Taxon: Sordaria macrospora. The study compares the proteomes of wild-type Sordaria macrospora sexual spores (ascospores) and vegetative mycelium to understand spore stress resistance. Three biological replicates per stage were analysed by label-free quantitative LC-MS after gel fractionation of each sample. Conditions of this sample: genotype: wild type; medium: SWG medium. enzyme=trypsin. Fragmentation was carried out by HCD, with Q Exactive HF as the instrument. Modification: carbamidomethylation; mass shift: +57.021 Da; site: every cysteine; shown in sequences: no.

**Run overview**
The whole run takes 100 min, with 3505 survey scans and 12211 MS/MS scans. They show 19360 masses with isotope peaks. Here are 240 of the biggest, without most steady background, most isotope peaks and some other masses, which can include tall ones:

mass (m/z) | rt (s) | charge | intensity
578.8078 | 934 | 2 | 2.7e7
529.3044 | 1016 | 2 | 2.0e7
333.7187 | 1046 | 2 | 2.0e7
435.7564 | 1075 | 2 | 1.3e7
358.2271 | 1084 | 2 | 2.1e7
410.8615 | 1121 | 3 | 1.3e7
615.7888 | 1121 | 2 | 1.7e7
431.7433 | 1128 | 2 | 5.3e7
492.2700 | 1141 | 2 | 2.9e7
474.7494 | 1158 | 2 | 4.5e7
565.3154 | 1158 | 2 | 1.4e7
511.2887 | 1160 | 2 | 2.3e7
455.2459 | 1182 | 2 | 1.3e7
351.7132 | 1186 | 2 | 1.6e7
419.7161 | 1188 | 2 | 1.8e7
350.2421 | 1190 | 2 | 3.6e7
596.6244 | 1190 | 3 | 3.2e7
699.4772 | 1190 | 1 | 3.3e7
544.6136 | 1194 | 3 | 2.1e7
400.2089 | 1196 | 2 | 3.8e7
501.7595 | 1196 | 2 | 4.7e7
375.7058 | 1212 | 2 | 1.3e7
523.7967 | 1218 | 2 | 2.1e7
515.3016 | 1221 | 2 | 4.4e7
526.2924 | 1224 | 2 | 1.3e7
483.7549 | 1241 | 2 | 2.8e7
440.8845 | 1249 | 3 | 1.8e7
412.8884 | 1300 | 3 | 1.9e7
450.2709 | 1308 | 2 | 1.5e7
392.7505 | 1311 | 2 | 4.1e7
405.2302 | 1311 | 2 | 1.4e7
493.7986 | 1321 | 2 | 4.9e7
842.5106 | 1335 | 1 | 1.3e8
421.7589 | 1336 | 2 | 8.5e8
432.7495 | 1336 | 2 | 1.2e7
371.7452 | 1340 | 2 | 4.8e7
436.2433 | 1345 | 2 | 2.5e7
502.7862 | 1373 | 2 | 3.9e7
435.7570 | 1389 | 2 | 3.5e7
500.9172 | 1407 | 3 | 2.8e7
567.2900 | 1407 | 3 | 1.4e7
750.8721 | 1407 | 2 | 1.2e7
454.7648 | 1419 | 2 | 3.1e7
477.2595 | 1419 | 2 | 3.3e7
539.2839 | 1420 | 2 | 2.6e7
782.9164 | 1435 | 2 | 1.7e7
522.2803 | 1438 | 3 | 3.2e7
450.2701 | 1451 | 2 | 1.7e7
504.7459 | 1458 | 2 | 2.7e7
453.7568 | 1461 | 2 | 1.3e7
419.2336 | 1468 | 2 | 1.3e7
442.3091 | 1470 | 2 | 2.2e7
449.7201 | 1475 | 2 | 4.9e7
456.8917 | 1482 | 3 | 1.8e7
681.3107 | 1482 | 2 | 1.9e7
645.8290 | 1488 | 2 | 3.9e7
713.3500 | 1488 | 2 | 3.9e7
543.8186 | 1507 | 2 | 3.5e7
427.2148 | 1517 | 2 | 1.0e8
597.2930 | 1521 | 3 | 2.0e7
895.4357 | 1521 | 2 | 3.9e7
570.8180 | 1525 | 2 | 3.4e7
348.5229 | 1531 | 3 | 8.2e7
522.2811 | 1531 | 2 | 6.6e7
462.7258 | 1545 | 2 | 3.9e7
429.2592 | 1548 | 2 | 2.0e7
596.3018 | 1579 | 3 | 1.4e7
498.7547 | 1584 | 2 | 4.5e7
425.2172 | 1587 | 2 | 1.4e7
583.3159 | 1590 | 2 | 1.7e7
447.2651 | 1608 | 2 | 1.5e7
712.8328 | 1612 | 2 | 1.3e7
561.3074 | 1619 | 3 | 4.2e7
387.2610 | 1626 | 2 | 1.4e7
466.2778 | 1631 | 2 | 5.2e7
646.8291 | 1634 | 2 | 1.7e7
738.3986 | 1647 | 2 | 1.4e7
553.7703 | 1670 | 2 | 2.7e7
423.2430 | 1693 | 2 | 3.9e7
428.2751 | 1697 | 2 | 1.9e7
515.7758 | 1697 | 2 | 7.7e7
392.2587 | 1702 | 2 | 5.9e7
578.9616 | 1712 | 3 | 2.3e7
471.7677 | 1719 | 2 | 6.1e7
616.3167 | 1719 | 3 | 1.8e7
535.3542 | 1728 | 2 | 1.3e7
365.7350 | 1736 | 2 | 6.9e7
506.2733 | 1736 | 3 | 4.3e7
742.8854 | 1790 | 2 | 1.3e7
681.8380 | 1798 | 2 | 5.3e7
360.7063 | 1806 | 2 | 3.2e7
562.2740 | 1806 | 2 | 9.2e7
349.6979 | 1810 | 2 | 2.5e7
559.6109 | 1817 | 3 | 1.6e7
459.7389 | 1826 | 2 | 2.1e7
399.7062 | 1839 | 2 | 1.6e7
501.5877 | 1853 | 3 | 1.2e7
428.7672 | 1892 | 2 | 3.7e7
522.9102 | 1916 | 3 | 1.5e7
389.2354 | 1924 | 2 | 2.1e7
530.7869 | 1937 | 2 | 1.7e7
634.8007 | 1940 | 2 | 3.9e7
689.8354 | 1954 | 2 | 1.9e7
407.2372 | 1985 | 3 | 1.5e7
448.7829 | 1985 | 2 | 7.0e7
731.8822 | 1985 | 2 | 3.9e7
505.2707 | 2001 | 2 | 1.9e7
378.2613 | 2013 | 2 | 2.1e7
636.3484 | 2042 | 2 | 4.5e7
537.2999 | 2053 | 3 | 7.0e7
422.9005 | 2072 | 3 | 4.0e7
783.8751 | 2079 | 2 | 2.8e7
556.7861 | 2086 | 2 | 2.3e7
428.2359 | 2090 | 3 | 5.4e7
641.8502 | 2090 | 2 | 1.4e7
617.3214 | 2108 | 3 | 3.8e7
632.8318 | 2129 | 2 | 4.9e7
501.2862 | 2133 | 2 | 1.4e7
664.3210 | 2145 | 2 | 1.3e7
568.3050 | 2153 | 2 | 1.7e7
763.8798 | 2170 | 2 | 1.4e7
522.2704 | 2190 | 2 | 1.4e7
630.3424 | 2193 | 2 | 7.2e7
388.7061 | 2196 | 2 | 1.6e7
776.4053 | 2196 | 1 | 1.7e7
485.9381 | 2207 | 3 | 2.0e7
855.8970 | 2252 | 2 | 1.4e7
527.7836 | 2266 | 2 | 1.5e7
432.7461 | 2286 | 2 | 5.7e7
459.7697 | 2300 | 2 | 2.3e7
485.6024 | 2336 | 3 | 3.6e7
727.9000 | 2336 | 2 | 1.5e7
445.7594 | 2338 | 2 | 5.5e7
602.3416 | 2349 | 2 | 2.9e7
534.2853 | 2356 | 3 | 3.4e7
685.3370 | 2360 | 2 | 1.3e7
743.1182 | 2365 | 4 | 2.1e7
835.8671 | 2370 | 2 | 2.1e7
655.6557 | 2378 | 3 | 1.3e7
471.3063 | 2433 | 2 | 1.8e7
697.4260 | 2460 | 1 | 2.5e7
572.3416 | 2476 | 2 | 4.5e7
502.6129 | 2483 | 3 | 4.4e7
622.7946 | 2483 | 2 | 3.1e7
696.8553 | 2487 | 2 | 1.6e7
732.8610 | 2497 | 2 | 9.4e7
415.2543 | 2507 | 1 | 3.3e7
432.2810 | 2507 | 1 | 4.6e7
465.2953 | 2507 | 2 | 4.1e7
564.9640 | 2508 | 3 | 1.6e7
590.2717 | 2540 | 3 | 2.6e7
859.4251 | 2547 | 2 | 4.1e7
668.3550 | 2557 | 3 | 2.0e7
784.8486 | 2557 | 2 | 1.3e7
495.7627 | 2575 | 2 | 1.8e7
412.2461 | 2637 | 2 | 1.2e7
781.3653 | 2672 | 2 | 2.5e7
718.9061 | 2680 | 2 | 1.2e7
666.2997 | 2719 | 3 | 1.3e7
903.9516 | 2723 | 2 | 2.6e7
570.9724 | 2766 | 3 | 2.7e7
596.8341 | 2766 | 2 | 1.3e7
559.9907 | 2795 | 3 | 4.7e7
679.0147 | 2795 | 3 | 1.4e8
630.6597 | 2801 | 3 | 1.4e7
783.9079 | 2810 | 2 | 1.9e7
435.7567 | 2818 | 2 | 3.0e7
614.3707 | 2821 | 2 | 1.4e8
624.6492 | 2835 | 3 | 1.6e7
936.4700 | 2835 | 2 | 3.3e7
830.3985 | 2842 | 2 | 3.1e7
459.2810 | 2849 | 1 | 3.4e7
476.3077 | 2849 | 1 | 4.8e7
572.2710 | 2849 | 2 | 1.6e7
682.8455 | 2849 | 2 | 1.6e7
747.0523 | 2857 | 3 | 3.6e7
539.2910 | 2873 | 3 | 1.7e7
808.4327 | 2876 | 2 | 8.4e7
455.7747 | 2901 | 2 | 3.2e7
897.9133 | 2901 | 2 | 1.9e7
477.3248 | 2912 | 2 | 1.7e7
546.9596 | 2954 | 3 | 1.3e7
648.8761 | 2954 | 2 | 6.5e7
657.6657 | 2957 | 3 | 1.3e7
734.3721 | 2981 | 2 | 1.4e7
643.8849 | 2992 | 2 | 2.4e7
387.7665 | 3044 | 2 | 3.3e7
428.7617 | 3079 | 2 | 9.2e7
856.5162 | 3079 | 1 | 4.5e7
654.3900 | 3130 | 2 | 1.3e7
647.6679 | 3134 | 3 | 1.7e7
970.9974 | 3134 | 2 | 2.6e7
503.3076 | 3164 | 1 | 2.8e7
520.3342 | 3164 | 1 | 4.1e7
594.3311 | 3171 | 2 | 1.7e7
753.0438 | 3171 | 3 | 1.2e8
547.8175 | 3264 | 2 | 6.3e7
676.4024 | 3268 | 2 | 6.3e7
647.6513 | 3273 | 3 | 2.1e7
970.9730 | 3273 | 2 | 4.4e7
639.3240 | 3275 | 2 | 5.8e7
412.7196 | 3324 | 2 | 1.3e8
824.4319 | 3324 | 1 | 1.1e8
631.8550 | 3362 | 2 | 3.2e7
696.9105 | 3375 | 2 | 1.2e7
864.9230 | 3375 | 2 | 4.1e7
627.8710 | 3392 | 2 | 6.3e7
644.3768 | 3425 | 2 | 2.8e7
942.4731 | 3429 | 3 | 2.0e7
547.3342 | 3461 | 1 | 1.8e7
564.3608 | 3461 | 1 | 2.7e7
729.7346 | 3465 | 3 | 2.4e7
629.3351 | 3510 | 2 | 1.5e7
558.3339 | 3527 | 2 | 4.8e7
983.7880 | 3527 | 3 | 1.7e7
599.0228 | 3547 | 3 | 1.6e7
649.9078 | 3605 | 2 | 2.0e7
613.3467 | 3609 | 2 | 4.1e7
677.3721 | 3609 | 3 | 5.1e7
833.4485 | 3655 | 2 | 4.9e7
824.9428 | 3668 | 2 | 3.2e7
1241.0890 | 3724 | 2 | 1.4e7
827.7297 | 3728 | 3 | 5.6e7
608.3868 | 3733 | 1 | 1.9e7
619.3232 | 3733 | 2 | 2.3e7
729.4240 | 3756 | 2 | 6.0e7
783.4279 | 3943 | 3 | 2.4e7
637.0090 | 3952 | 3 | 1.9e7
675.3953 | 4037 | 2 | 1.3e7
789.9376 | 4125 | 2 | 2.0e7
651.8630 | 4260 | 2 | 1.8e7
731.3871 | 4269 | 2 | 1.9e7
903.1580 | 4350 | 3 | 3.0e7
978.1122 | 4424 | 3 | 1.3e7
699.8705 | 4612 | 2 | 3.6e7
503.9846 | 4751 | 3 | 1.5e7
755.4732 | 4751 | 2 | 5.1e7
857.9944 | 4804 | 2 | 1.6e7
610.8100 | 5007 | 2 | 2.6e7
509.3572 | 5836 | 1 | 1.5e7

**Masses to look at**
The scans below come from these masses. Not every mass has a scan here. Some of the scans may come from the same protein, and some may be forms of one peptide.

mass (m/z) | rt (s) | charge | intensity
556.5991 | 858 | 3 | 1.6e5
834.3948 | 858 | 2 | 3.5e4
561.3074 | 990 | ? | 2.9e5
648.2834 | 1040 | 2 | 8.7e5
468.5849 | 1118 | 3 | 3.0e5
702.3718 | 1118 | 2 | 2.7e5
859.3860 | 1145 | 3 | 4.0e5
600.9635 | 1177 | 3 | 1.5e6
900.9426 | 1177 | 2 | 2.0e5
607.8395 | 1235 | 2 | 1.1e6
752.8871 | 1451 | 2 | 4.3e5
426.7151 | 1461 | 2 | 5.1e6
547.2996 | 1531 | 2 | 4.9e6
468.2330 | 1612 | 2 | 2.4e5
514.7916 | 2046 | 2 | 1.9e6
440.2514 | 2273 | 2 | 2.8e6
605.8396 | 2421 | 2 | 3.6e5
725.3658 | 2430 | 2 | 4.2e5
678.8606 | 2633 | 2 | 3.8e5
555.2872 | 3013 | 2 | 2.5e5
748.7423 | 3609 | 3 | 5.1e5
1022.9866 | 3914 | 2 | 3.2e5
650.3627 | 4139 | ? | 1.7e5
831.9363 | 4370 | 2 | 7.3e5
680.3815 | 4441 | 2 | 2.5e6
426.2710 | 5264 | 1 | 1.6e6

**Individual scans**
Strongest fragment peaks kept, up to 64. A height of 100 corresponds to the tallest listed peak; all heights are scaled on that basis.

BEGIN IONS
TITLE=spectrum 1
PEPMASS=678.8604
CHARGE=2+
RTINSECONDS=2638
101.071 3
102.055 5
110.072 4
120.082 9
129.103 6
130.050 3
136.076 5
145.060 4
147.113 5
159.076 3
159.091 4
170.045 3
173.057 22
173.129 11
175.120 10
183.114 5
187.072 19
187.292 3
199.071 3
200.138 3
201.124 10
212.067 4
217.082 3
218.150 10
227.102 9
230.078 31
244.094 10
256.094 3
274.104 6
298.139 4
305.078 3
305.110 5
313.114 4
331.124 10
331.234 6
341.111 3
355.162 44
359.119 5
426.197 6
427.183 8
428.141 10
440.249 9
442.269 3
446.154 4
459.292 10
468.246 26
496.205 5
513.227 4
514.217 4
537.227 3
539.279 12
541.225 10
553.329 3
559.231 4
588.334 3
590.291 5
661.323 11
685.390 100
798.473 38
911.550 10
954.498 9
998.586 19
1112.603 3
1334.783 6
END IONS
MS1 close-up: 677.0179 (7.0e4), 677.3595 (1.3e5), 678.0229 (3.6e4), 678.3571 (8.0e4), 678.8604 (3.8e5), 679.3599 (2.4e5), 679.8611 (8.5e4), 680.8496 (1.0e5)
Peptide matches:
1. DGGESLLPEQIAK [high, 90%]
Source protein: WIBG Mago-binding domain-containing protein (SMACR_02952, A0A8S8ZYI0)
Fragment assignments:
- y1, 147.113
- y2, 218.150
- y3, 331.234
- y4, 459.292
- y5, 588.334
- y6, 685.390
- y7, 798.473
- y8, 911.550
- y9, 998.586
- b2, 173.057
- b3, 230.078
- b4, 359.119
- b5, 446.154
- b6, 559.231
- y1-H2O, 129.103
- y2-H2O, 200.138
- y2-NH3, 201.124
- y4-NH3, 442.269
- b3-H2O, 212.067
- b4-H2O, 341.111
- b5-H2O, 428.141
- b6-H2O, 541.225
- a2, 145.060
- a4, 331.124
- GE-CO internal, 159.076
- GE internal, 187.072
- ES-H2O internal, 199.071
- ES internal, 217.082
- PE internal, 227.102
- GGE internal, 244.094
- GES-H2O internal, 256.094
- GES internal, 274.104
- PEQ internal, 355.162
- LPEQ internal, 468.246
- PEQIA internal, 539.279
- imm Q, 101.071
- imm E, 102.055

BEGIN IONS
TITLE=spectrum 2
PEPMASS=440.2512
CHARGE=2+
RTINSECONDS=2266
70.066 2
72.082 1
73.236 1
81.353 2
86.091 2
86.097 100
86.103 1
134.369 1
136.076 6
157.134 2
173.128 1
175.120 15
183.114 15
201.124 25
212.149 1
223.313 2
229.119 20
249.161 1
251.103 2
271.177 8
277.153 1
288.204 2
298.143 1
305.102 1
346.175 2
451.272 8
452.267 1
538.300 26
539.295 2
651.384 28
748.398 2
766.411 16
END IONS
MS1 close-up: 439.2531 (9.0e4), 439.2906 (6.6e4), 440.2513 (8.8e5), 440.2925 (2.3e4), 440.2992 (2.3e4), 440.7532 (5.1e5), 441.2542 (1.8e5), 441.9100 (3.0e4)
Peptide matches:
1. LDLSYIR [very high, 99%]
Source protein: N-acetyltransferase domain-containing protein (SMACR_05534, A0A8S8ZZ98)
Fragment assignments:
- y1, 175.120
- y2, 288.204
- y3, 451.272
- y4, 538.300
- y5, 651.384
- y6, 766.411
- b2, 229.119
- y2-NH3, 271.177
- y6-H2O, 748.398
- a2, 201.124
- YI-CO internal, 249.161
- SY internal, 251.103
- YI internal, 277.153
- imm L/I, 86.097
- imm Y, 136.076

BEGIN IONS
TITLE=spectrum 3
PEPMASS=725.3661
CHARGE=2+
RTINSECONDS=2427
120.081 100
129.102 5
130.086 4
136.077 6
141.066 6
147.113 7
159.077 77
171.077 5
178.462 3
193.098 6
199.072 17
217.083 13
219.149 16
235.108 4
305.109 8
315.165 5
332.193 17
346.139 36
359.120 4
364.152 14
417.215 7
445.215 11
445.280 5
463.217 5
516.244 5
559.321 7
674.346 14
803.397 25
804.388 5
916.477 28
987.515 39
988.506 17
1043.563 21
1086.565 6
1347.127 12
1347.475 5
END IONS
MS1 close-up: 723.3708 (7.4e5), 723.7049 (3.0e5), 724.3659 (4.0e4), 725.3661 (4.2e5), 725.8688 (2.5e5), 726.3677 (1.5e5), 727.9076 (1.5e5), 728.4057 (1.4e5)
Peptide matches:
1. ESFVAIEDNINAK [very high, 99%]
Source protein: DNA-directed RNA polymerase subunit (SMACR_00243, A0A8S9A5P7)
Fragment assignments:
- y1, 147.113
- y3, 332.193
- y4, 445.280
- y5, 559.321
- y6, 674.346
- y7, 803.397
- y8, 916.477
- y9, 987.515
- b2, 217.083
- b3, 364.152
- b4, 463.217
- y1-H2O, 129.102
- y1-NH3, 130.086
- y3-NH3, 315.165
- b2-H2O, 199.072
- b3-H2O, 346.139
- b4-H2O, 445.215
- b5-H2O, 516.244
- SF internal, 235.108
- EDN internal, 359.120
- imm F, 120.081

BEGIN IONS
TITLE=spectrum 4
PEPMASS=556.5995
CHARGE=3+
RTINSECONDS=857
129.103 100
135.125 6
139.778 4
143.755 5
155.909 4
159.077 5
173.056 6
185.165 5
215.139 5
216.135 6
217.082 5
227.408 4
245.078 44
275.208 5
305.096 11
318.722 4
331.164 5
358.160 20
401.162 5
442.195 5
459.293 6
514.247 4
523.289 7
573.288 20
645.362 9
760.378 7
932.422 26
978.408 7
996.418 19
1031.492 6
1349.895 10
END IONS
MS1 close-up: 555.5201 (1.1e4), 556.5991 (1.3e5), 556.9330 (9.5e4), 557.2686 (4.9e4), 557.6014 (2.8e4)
Peptide matches:
1. SKDEIVGDDGETM[Oxidation]KK [high, 90%]
Source protein: Proteasome subunit alpha type (SMACR_06755, A0A8S8ZT95)
Fragment assignments:
- y2, 275.208
- y4, 523.289
- y9, 996.418
- b2, 216.135
- b3, 331.164
- b5, 573.288
- y1-H2O, 129.103
- y4-CH4SO, 459.293
- y6-CH4SO, 645.362
- y9-H2O, 978.408
- b4-H2O, 442.195

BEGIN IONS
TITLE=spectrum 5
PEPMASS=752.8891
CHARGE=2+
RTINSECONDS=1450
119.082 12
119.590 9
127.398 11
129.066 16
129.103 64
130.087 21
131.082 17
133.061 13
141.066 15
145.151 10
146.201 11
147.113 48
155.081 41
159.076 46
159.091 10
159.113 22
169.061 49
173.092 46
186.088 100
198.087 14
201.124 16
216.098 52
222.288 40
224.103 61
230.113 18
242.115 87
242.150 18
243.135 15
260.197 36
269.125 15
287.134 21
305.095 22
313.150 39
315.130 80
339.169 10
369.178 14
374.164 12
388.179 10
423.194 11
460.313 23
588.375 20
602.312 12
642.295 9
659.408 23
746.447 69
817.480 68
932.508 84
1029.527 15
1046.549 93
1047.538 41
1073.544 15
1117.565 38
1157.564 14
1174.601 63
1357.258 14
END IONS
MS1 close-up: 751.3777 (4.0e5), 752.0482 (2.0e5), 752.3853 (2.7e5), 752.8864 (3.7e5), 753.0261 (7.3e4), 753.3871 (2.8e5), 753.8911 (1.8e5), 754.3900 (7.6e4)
Peptide matches:
1. ATSAGANN[Deamidated]ASAQSLLK [very high, 98%]
Source protein: Proteasome subunit alpha type (SMACR_06967, A0A8S8ZLQ7)
Fragment assignments:
- y1, 147.113
- y2, 260.197
- y4, 460.313
- y5, 588.375
- y6, 659.408
- y7, 746.447
- y8, 817.480
- y9, 932.508
- y10, 1046.549
- y12, 1174.601
- b2, 173.092
- b5, 388.179
- y1-H2O, 129.103
- y1-NH3, 130.087
- y10-NH3, 1029.527
- y12-NH3, 1157.564
- b2-H2O, 155.081
- b3-H2O, 242.115
- b4-H2O, 313.150
- AG internal, 129.066
- SA-CO internal, 131.082
- SA-H2O internal, 141.066
- SA internal, 159.076
- AN internal, 186.088
- QS-H2O internal, 198.087
- SL internal, 201.124
- QS internal, 216.098
- ASA internal, 230.113
- SAQ-H2O internal, 269.125
- SAQ internal, 287.134

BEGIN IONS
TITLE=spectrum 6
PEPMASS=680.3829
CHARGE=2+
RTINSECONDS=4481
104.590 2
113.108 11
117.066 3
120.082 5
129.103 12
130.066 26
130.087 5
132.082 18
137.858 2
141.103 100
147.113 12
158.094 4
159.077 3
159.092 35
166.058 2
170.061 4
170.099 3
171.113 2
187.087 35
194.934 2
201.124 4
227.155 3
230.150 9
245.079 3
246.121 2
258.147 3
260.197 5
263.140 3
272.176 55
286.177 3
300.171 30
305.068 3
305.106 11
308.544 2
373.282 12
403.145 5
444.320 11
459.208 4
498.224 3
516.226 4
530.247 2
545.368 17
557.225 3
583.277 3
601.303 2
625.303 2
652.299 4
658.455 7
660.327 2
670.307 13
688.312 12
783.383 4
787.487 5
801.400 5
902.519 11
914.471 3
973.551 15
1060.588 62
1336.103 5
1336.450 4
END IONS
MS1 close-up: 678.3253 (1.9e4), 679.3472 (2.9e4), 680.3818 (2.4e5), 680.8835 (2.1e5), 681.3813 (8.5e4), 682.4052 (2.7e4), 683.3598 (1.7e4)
Peptide matches:
1. LWSADEITALLK [very high, 98%]
Source protein: Proteasome subunit alpha type (SMACR_06967, A0A8S8ZLQ7)
Fragment assignments:
- y1, 147.113
- y2, 260.197
- y3, 373.282
- y4, 444.320
- y5, 545.368
- y6, 658.455
- y7, 787.487
- y8, 902.519
- y9, 973.551
- y10, 1060.588
- b2, 300.171
- y1-H2O, 129.103
- y1-NH3, 130.087
- a2, 272.176
- SA internal, 159.077
- DE internal, 245.079
- ITA internal, 286.177
- SADE internal, 403.145
- DEIT internal, 459.208
- imm W, 159.092

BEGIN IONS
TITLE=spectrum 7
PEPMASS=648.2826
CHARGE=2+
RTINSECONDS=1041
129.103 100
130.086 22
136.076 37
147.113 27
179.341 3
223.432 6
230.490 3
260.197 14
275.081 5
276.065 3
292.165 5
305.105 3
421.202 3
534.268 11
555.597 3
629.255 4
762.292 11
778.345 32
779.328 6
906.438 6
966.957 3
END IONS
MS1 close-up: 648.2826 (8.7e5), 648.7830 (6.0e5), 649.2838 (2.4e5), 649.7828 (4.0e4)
Peptide matches:
1. [Gln->pyro-Glu]-QDYKEDCNLK [very high, 99%]
Source protein: Proteasome subunit alpha type (SMACR_06967, A0A8S8ZLQ7)
Fragment assignments:
- y1, 147.113
- y2, 260.197
- y4, 534.268
- y6, 778.345
- y7, 906.438
- b6, 762.292
- y1-H2O, 129.103
- y1-NH3, 130.086
- b5-H2O, 629.255
- CN internal, 275.081
- DC internal, 276.065
- YK internal, 292.165
- imm Y, 136.076

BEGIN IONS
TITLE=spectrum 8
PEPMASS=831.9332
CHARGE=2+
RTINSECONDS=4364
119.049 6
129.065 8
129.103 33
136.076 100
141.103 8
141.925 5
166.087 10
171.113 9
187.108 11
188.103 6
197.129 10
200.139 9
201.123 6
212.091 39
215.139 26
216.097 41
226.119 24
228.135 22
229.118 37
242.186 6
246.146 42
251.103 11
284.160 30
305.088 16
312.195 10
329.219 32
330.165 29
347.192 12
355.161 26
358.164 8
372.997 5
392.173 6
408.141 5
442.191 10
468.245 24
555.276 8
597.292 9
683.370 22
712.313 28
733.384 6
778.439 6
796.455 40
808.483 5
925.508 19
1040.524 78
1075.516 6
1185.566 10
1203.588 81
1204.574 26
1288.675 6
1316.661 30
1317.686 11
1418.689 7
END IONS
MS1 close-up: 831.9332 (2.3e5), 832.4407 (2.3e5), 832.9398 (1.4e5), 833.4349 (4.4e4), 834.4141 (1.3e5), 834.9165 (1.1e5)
Peptide matches:
1. KLSPQEIEDYLTNL [very high, 99%]
Source protein: Proteasome subunit alpha type (SMACR_06755, A0A8S8ZT95)
Fragment assignments:
- y2, 246.146
- y3, 347.192
- b2, 242.186
- b3, 329.219
- b6, 683.370
- b7, 796.455
- b9, 1040.524
- b10, 1203.588
- b11, 1316.661
- y2-H2O, 228.135
- y2-NH3, 229.118
- y3-NH3, 330.165
- b3-NH3, 312.195
- b7-H2O, 778.439
- b10-H2O, 1185.566
- a11, 1288.675
- TN-CO internal, 188.103
- LT-H2O internal, 197.129
- LS internal, 201.123
- LT internal, 215.139
- TN internal, 216.097
- PQ internal, 226.119
- PQE internal, 355.161
- EDY internal, 408.141
- SPQE internal, 442.191
- PQEI internal, 468.245
- PQEIED internal, 712.313
- imm Y, 136.076

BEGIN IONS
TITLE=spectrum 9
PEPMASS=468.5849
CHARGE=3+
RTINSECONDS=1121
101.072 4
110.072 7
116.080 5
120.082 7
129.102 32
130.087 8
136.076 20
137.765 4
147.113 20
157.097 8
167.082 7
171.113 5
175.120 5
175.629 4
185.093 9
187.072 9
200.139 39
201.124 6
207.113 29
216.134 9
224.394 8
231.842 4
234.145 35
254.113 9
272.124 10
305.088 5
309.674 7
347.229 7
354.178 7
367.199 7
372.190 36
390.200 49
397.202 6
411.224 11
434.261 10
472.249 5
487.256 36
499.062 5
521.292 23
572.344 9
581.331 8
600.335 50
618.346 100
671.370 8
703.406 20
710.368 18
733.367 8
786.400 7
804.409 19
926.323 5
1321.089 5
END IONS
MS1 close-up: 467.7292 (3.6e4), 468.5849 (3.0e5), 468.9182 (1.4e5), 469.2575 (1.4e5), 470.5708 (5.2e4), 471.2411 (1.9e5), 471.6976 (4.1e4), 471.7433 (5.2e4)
Peptide matches:
1. KSSSPLADPSSLSK [very high, 99%]
Source protein: Proteasome subunit alpha type (SMACR_06755, A0A8S8ZT95)
Fragment assignments:
- y1, 147.113
- y2, 234.145
- y3, 347.229
- y4, 434.261
- y5, 521.292
- y6, 618.346
- y6²⁺, 309.674
- y7, 733.367
- y8, 804.409
- b2, 216.134
- b4, 390.200
- b5, 487.256
- b6, 600.335
- b7, 671.370
- b8, 786.400
- y1-H2O, 129.102
- y1-NH3, 130.087
- b4-H2O, 372.190
- a6, 572.344
- SP-CO internal, 157.097
- SP-H2O internal, 167.082
- SP internal, 185.093
- AD internal, 187.072
- SL internal, 201.124
- SSP-H2O internal, 254.113
- SSP internal, 272.124

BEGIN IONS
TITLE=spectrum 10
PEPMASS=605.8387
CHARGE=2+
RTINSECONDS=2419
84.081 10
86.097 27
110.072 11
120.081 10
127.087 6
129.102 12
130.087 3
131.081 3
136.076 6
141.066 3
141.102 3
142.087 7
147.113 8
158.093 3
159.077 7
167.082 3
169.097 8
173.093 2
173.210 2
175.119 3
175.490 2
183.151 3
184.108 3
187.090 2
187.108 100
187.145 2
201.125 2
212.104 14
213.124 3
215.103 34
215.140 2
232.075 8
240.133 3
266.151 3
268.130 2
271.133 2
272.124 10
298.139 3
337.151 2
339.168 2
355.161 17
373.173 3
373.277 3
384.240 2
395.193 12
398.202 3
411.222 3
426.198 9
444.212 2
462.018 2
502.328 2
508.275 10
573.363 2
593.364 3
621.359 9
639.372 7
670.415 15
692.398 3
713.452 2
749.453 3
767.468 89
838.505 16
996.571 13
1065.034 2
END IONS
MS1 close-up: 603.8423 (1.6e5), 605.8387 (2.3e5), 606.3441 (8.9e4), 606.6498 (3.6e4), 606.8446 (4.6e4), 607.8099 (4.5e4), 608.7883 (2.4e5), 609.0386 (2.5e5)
Peptide matches:
1. DVGTAPPAELLK [very high, 99%]
Source protein: Uncharacterized protein (SMACR_00505, A0A8S9A0Y1)
Fragment assignments:
- y1, 147.113
- y3, 373.277
- y4, 502.328
- y5, 573.363
- y6, 670.415
- y7, 767.468
- y7²⁺, 384.240
- y8, 838.505
- y10, 996.571
- b2, 215.103
- b3, 272.124
- b4, 373.173
- b5, 444.212
- y1-H2O, 129.102
- y1-NH3, 130.087
- y7-H2O, 749.453
- b4-H2O, 355.161
- b5-H2O, 426.198
- a2, 187.108
- GT-CO internal, 131.081
- GT-H2O internal, 141.066
- AP-CO internal, 141.102
- GT internal, 159.077
- AP internal, 169.097
- TA internal, 173.093
- APP internal, 266.151
- PAE internal, 298.139
- PPAE internal, 395.193
- PAEL internal, 411.222
- PPAEL internal, 508.275
- PPAELL internal, 621.359
- imm K-NH3, 84.081
- imm L/I, 86.097

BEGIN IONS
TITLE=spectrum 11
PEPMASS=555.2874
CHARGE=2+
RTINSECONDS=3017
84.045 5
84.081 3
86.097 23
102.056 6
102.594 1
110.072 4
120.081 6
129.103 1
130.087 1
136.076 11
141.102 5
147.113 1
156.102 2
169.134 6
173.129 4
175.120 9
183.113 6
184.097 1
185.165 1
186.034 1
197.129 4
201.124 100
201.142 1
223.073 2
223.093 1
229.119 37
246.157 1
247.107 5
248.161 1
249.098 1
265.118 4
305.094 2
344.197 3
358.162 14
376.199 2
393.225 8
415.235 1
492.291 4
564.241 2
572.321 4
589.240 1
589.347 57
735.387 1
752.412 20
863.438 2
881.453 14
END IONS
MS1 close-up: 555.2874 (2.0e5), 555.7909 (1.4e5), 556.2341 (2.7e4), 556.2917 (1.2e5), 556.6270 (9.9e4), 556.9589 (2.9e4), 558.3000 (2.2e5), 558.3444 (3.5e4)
Peptide matches:
1. DLEYPVFAR [very high, 99%]
Source protein: Uncharacterized protein (SMACR_00505, A0A8S9A0Y1)
Fragment assignments:
- y1, 175.120
- y2, 246.157
- y3, 393.225
- y4, 492.291
- y5, 589.347
- y6, 752.412
- y7, 881.453
- b2, 229.119
- b3, 358.162
- y3-NH3, 376.199
- y5-NH3, 572.321
- y6-NH3, 735.387
- y7-H2O, 863.438
- a2, 201.124
- PV-CO internal, 169.134
- PV internal, 197.129
- PVF internal, 344.197
- PVFA internal, 415.235
- imm E-H2O, 84.045
- imm L/I, 86.097
- imm E, 102.056
- imm F, 120.081
- imm Y, 136.076

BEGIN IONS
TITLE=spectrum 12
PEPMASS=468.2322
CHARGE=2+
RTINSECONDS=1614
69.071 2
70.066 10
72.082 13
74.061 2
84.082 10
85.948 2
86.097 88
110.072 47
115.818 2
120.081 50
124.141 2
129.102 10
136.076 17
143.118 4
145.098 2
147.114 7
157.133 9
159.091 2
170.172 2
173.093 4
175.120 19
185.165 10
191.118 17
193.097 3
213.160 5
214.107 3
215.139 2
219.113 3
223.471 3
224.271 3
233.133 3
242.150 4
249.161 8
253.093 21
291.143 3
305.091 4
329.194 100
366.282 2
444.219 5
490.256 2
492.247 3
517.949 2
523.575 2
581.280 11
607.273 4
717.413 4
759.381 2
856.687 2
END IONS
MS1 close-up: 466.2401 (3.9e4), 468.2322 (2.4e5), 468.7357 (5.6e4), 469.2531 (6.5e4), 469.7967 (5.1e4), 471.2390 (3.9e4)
Peptide matches:
1. TARDWMR [moderate, 80%]
Source protein: Nephrocystin 3-like N-terminal domain-containing protein (SMACR_00551, A0A8S9A1U5), if the peptide is right
Fragment assignments:
- y1, 175.120
- y3, 492.247
- y4, 607.273
- b2, 173.093
- b3, 329.194
- b4, 444.219
- a1, 74.061
- a2, 145.098
- imm W, 159.091

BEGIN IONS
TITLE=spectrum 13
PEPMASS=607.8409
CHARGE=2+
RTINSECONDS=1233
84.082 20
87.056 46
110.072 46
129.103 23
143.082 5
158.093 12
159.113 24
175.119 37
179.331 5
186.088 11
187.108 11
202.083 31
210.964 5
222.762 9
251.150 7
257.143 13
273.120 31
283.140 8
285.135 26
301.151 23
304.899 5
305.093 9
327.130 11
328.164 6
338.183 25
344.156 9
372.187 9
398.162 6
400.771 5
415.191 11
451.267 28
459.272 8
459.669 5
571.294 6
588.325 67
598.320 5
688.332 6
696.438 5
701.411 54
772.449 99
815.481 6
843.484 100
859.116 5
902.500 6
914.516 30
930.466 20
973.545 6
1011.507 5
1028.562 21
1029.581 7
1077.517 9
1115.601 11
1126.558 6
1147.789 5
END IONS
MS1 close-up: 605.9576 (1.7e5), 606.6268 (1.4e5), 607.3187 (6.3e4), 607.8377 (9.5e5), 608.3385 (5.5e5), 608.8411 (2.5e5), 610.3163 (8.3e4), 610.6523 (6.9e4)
Peptide matches:
1. VSNAAAIHLYR [high, 90%]
Source protein: N-acetyltransferase domain-containing protein (SMACR_05534, A0A8S8ZZ98)
Fragment assignments:
- y1, 175.119
- y2, 338.183
- y3, 451.267
- y4, 588.325
- y5, 701.411
- y6, 772.449
- y7, 843.484
- y8, 914.516
- y9, 1028.562
- y10, 1115.601
- b2, 187.108
- b3, 301.151
- b4, 372.187
- y1-NH3, 158.093
- y4-NH3, 571.294
- b3-H2O, 283.140
- a2, 159.113
- AA internal, 143.082
- NA internal, 186.088
- SN internal, 202.083
- IH internal, 251.150
- SNA internal, 273.120
- NAAA internal, 328.164
- SNAA internal, 344.156
- imm N, 87.056
- imm H, 110.072

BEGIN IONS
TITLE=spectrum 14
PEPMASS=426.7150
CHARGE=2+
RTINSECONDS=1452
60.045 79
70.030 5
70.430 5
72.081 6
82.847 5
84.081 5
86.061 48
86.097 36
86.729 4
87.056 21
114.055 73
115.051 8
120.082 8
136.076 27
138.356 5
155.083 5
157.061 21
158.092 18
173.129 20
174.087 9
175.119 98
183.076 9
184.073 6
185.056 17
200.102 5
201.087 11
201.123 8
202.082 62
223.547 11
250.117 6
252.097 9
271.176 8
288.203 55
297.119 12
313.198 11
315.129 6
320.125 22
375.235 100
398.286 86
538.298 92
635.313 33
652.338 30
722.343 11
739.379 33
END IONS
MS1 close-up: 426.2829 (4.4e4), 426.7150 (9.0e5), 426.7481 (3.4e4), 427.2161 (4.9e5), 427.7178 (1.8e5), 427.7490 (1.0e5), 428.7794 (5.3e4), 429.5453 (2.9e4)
Peptide matches:
1. [Acetyl]-ASYSNLR [high, 95%]
Source protein: Isp4 protein (SMACR_00142, A0A8S8ZK89)
Fragment assignments:
- y1, 175.119
- y2, 288.203
- y5, 652.338
- y6, 739.379
- b1, 114.055
- b2, 201.087
- y1-NH3, 158.092
- y2-NH3, 271.176
- y5-NH3, 635.313
- y6-NH3, 722.343
- b2-H2O, 183.076
- a1, 86.061
- SN-CO internal, 174.087
- SN-H2O internal, 184.073
- SN internal, 202.082
- imm S, 60.045
- imm L/I, 86.097
- imm N, 87.056
- imm Y, 136.076

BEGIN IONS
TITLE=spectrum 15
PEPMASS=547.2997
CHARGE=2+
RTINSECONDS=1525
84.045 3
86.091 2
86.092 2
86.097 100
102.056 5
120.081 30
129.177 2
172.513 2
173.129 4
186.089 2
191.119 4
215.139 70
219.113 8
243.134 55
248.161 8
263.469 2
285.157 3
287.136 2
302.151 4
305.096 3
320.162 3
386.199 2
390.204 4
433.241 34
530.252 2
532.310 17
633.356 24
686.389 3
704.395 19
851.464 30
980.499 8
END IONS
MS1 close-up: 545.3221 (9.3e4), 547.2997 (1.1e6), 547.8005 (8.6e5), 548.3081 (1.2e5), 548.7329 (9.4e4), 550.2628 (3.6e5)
Peptide matches:
1. IEFATVGQTK [very high, 99%]
Source protein: Proteasome subunit alpha type (SMACR_06967, A0A8S8ZLQ7)
Fragment assignments:
- y2, 248.161
- y4, 433.241
- y5, 532.310
- y6, 633.356
- y7, 704.395
- y8, 851.464
- y9, 980.499
- b2, 243.134
- b3, 390.204
- y7-H2O, 686.389
- a2, 215.139
- GQ internal, 186.089
- FA-CO internal, 191.119
- FA internal, 219.113
- VGQ internal, 285.157
- GQT internal, 287.136
- FAT-H2O internal, 302.151
- FAT internal, 320.162
- imm E-H2O, 84.045
- imm L/I, 86.097
- imm E, 102.056
- imm F, 120.081

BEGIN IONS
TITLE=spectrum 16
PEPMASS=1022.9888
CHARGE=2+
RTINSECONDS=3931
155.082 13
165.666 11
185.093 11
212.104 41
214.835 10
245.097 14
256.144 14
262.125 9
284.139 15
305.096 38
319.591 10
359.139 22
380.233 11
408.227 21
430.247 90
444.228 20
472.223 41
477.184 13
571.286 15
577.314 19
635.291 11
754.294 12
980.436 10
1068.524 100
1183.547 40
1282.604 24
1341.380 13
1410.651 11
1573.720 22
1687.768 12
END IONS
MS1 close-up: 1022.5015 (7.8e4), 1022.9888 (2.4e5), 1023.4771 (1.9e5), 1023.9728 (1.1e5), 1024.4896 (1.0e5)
Peptide matches:
1. GGPM[Oxidation]LYQVDPSGSYFPWK [high, 90%]
Source protein: Proteasome subunit alpha type (SMACR_06755, A0A8S8ZT95)
Fragment assignments:
- y3, 430.247
- y4, 577.314
- y9, 1068.524
- y10, 1183.547
- y11, 1282.604
- y12, 1410.651
- y13, 1573.720
- b3, 212.104
- b4, 359.139
- b5, 472.223
- b6, 635.291
- b5-CH4SO, 408.227
- b6-CH4SO, 571.286
- a5, 444.228
- GP internal, 155.082
- PS internal, 185.093
- PM[Oxidation] internal, 245.097
- PW-CO internal, 256.144
- PW internal, 284.139

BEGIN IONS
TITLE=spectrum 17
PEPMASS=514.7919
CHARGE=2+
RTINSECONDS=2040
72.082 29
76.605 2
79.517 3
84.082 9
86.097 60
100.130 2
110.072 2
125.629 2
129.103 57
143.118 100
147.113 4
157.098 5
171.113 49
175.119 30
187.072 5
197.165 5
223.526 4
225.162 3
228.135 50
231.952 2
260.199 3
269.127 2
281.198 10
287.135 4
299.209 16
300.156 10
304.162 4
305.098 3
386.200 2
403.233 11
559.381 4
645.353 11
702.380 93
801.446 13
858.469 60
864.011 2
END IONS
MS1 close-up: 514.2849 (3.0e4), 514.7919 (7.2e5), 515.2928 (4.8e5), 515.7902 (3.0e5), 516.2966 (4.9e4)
Peptide matches:
1. GLGVGELVER [very high, 99%]
Source protein: N-acetyltransferase domain-containing protein (SMACR_05534, A0A8S8ZZ98)
Fragment assignments:
- y1, 175.119
- y2, 304.162
- y3, 403.233
- y5, 645.353
- y6, 702.380
- y7, 801.446
- y8, 858.469
- b2, 171.113
- b3, 228.135
- y2-NH3, 287.135
- y3-NH3, 386.200
- a2, 143.118
- GV-CO internal, 129.103
- GV internal, 157.098
- GE internal, 187.072
- GEL internal, 300.156
- imm V, 72.082
- imm L/I, 86.097

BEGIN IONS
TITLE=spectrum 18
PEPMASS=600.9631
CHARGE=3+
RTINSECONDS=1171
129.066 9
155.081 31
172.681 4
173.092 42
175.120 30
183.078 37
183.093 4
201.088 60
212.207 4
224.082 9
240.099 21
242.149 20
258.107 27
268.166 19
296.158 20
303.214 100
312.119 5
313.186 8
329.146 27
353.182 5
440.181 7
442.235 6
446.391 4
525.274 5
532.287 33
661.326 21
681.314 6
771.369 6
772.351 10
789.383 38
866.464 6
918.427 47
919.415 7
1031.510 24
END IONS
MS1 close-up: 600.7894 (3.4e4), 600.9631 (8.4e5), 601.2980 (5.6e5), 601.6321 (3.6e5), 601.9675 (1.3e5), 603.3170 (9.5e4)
Peptide matches:
1. EAIQAEQLEQEGGDKR [very high, 99%]
Source protein: N-acetyltransferase domain-containing protein (SMACR_05534, A0A8S8ZZ98)
Fragment assignments:
- y1, 175.120
- y2, 303.214
- y5, 532.287
- y6, 661.326
- y7, 789.383
- y8, 918.427
- y9, 1031.510
- b2, 201.088
- b4, 442.235
- y7-H2O, 771.369
- y7-NH3, 772.351
- b2-H2O, 183.078
- b3-H2O, 296.158
- a2, 173.092
- EQ-H2O internal, 240.099
- IQ internal, 242.149
- EQ internal, 258.107
- AIQ internal, 313.186
- QAE internal, 329.146

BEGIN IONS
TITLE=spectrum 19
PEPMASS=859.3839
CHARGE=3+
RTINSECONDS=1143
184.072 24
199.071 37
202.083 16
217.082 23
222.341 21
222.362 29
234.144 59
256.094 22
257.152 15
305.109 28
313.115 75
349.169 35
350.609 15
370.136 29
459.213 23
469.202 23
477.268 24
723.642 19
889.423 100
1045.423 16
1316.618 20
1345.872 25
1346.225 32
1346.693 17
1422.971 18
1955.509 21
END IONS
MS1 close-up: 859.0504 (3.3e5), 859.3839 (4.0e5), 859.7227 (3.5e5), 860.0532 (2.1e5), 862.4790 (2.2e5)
Peptide matches:
1. GGSEGVDEGEAVGDVGRDPEADKDSK isolated at M+1 [low, 60%]
Source protein: N-acetyltransferase domain-containing protein (SMACR_05534, A0A8S8ZZ98), if the peptide is right
Fragment assignments:
- y2, 234.144
- y3, 349.169
- y4, 477.268
- y8, 889.423
- y12, 1316.618
- b3, 202.083
- b3-H2O, 184.072
- b4-H2O, 313.115
- b5-H2O, 370.136
- b6-H2O, 469.202
- SE-H2O internal, 199.071
- SE internal, 217.082

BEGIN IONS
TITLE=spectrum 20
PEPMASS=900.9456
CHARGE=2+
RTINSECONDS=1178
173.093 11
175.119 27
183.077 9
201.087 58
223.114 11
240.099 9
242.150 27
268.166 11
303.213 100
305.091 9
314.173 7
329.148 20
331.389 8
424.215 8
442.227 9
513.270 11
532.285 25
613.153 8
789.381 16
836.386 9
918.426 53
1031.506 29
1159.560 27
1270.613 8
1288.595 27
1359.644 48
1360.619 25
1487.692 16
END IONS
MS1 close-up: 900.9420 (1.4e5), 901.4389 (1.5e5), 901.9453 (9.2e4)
The same neutral mass as scan 18, at another charge and at about the same time. The peaks in common include scan 18's b2, b4, y1, y2, y5, y7, y8 and y9.
Peptide matches:
1. EAIQAEQLEQEGGDKR [very high, 99%]
Source protein: N-acetyltransferase domain-containing protein (SMACR_05534, A0A8S8ZZ98)
Fragment assignments:
- y1, 175.119
- y2, 303.213
- y5, 532.285
- y7, 789.381
- y8, 918.426
- y9, 1031.506
- y10, 1159.560
- y11, 1288.595
- y12, 1359.644
- y13, 1487.692
- b2, 201.087
- b3, 314.173
- b4, 442.227
- b5, 513.270
- y11-H2O, 1270.613
- b2-H2O, 183.077
- b4-H2O, 424.215
- a2, 173.093
- IQ internal, 242.150

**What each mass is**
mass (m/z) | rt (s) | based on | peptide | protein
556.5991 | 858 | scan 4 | SKDEIVGDDGETM[Oxidation]KK | Proteasome subunit alpha type (A0A8S8ZT95)
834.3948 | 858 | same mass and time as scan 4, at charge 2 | SKDEIVGDDGETM[Oxidation]KK | Proteasome subunit alpha type (A0A8S8ZT95)
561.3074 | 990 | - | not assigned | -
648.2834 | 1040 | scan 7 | [Gln->pyro-Glu]-QDYKEDCNLK | Proteasome subunit alpha type (A0A8S8ZLQ7)
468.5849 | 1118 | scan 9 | KSSSPLADPSSLSK | Proteasome subunit alpha type (A0A8S8ZT95)
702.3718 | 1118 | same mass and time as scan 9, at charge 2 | KSSSPLADPSSLSK | Proteasome subunit alpha type (A0A8S8ZT95)
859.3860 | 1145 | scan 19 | GGSEGVDEGEAVGDVGRDPEADKDSK isolated at M+1 (uncertain) | N-acetyltransferase domain-containing protein (A0A8S8ZZ98), if the peptide is right
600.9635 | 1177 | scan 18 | EAIQAEQLEQEGGDKR | N-acetyltransferase domain-containing protein (A0A8S8ZZ98)
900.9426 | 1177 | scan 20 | EAIQAEQLEQEGGDKR | N-acetyltransferase domain-containing protein (A0A8S8ZZ98)
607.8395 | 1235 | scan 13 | VSNAAAIHLYR | N-acetyltransferase domain-containing protein (A0A8S8ZZ98)
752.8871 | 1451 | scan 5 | ATSAGANN[Deamidated]ASAQSLLK | Proteasome subunit alpha type (A0A8S8ZLQ7)
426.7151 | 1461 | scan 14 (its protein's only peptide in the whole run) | [Acetyl]-ASYSNLR | Isp4 protein (A0A8S8ZK89) (rests on one peptide)
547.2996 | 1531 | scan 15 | IEFATVGQTK | Proteasome subunit alpha type (A0A8S8ZLQ7)
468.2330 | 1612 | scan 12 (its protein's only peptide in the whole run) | TARDWMR (uncertain) | Nephrocystin 3-like N-terminal domain-containing protein (A0A8S9A1U5), if the peptide is right (rests on one peptide)
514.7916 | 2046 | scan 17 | GLGVGELVER | N-acetyltransferase domain-containing protein (A0A8S8ZZ98)
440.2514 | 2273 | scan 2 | LDLSYIR | N-acetyltransferase domain-containing protein (A0A8S8ZZ98)
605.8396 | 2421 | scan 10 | DVGTAPPAELLK | Uncharacterized protein (A0A8S9A0Y1)
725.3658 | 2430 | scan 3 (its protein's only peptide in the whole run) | ESFVAIEDNINAK | DNA-directed RNA polymerase subunit (A0A8S9A5P7) (rests on one peptide)
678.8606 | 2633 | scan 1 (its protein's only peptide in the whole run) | DGGESLLPEQIAK | WIBG Mago-binding domain-containing protein (A0A8S8ZYI0) (rests on one peptide)
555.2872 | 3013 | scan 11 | DLEYPVFAR | Uncharacterized protein (A0A8S9A0Y1)
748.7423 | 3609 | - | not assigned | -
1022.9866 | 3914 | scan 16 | GGPM[Oxidation]LYQVDPSGSYFPWK | Proteasome subunit alpha type (A0A8S8ZT95)
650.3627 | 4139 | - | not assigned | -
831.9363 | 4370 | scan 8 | KLSPQEIEDYLTNL | Proteasome subunit alpha type (A0A8S8ZT95)
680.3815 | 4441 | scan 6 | LWSADEITALLK | Proteasome subunit alpha type (A0A8S8ZLQ7)
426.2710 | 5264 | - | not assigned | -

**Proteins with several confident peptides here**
- Scans 2, 13, 17, 18 and 20: 4 peptides of N-acetyltransferase domain-containing protein (SMACR_05534, A0A8S8ZZ98). These scans cover residues 123-133, 159-181 and 229-238 of its 243 residues. Scan 19 may belong here too.
- Scans 4, 8, 9 and 16: 4 peptides of Proteasome subunit alpha type (SMACR_06755, A0A8S8ZT95). These scans cover residues 50-63, 154-168, 179-196 and 273-286 of its 286 residues.
- Scans 5, 6, 7 and 15: 4 peptides of Proteasome subunit alpha type (SMACR_06967, A0A8S8ZLQ7). These scans cover residues 161-186, 210-219 and 227-238 of its 251 residues.
- Scans 10 and 11: 2 peptides of Uncharacterized protein (SMACR_00505, A0A8S9A0Y1). These scans cover residues 129-149 of its 225 residues.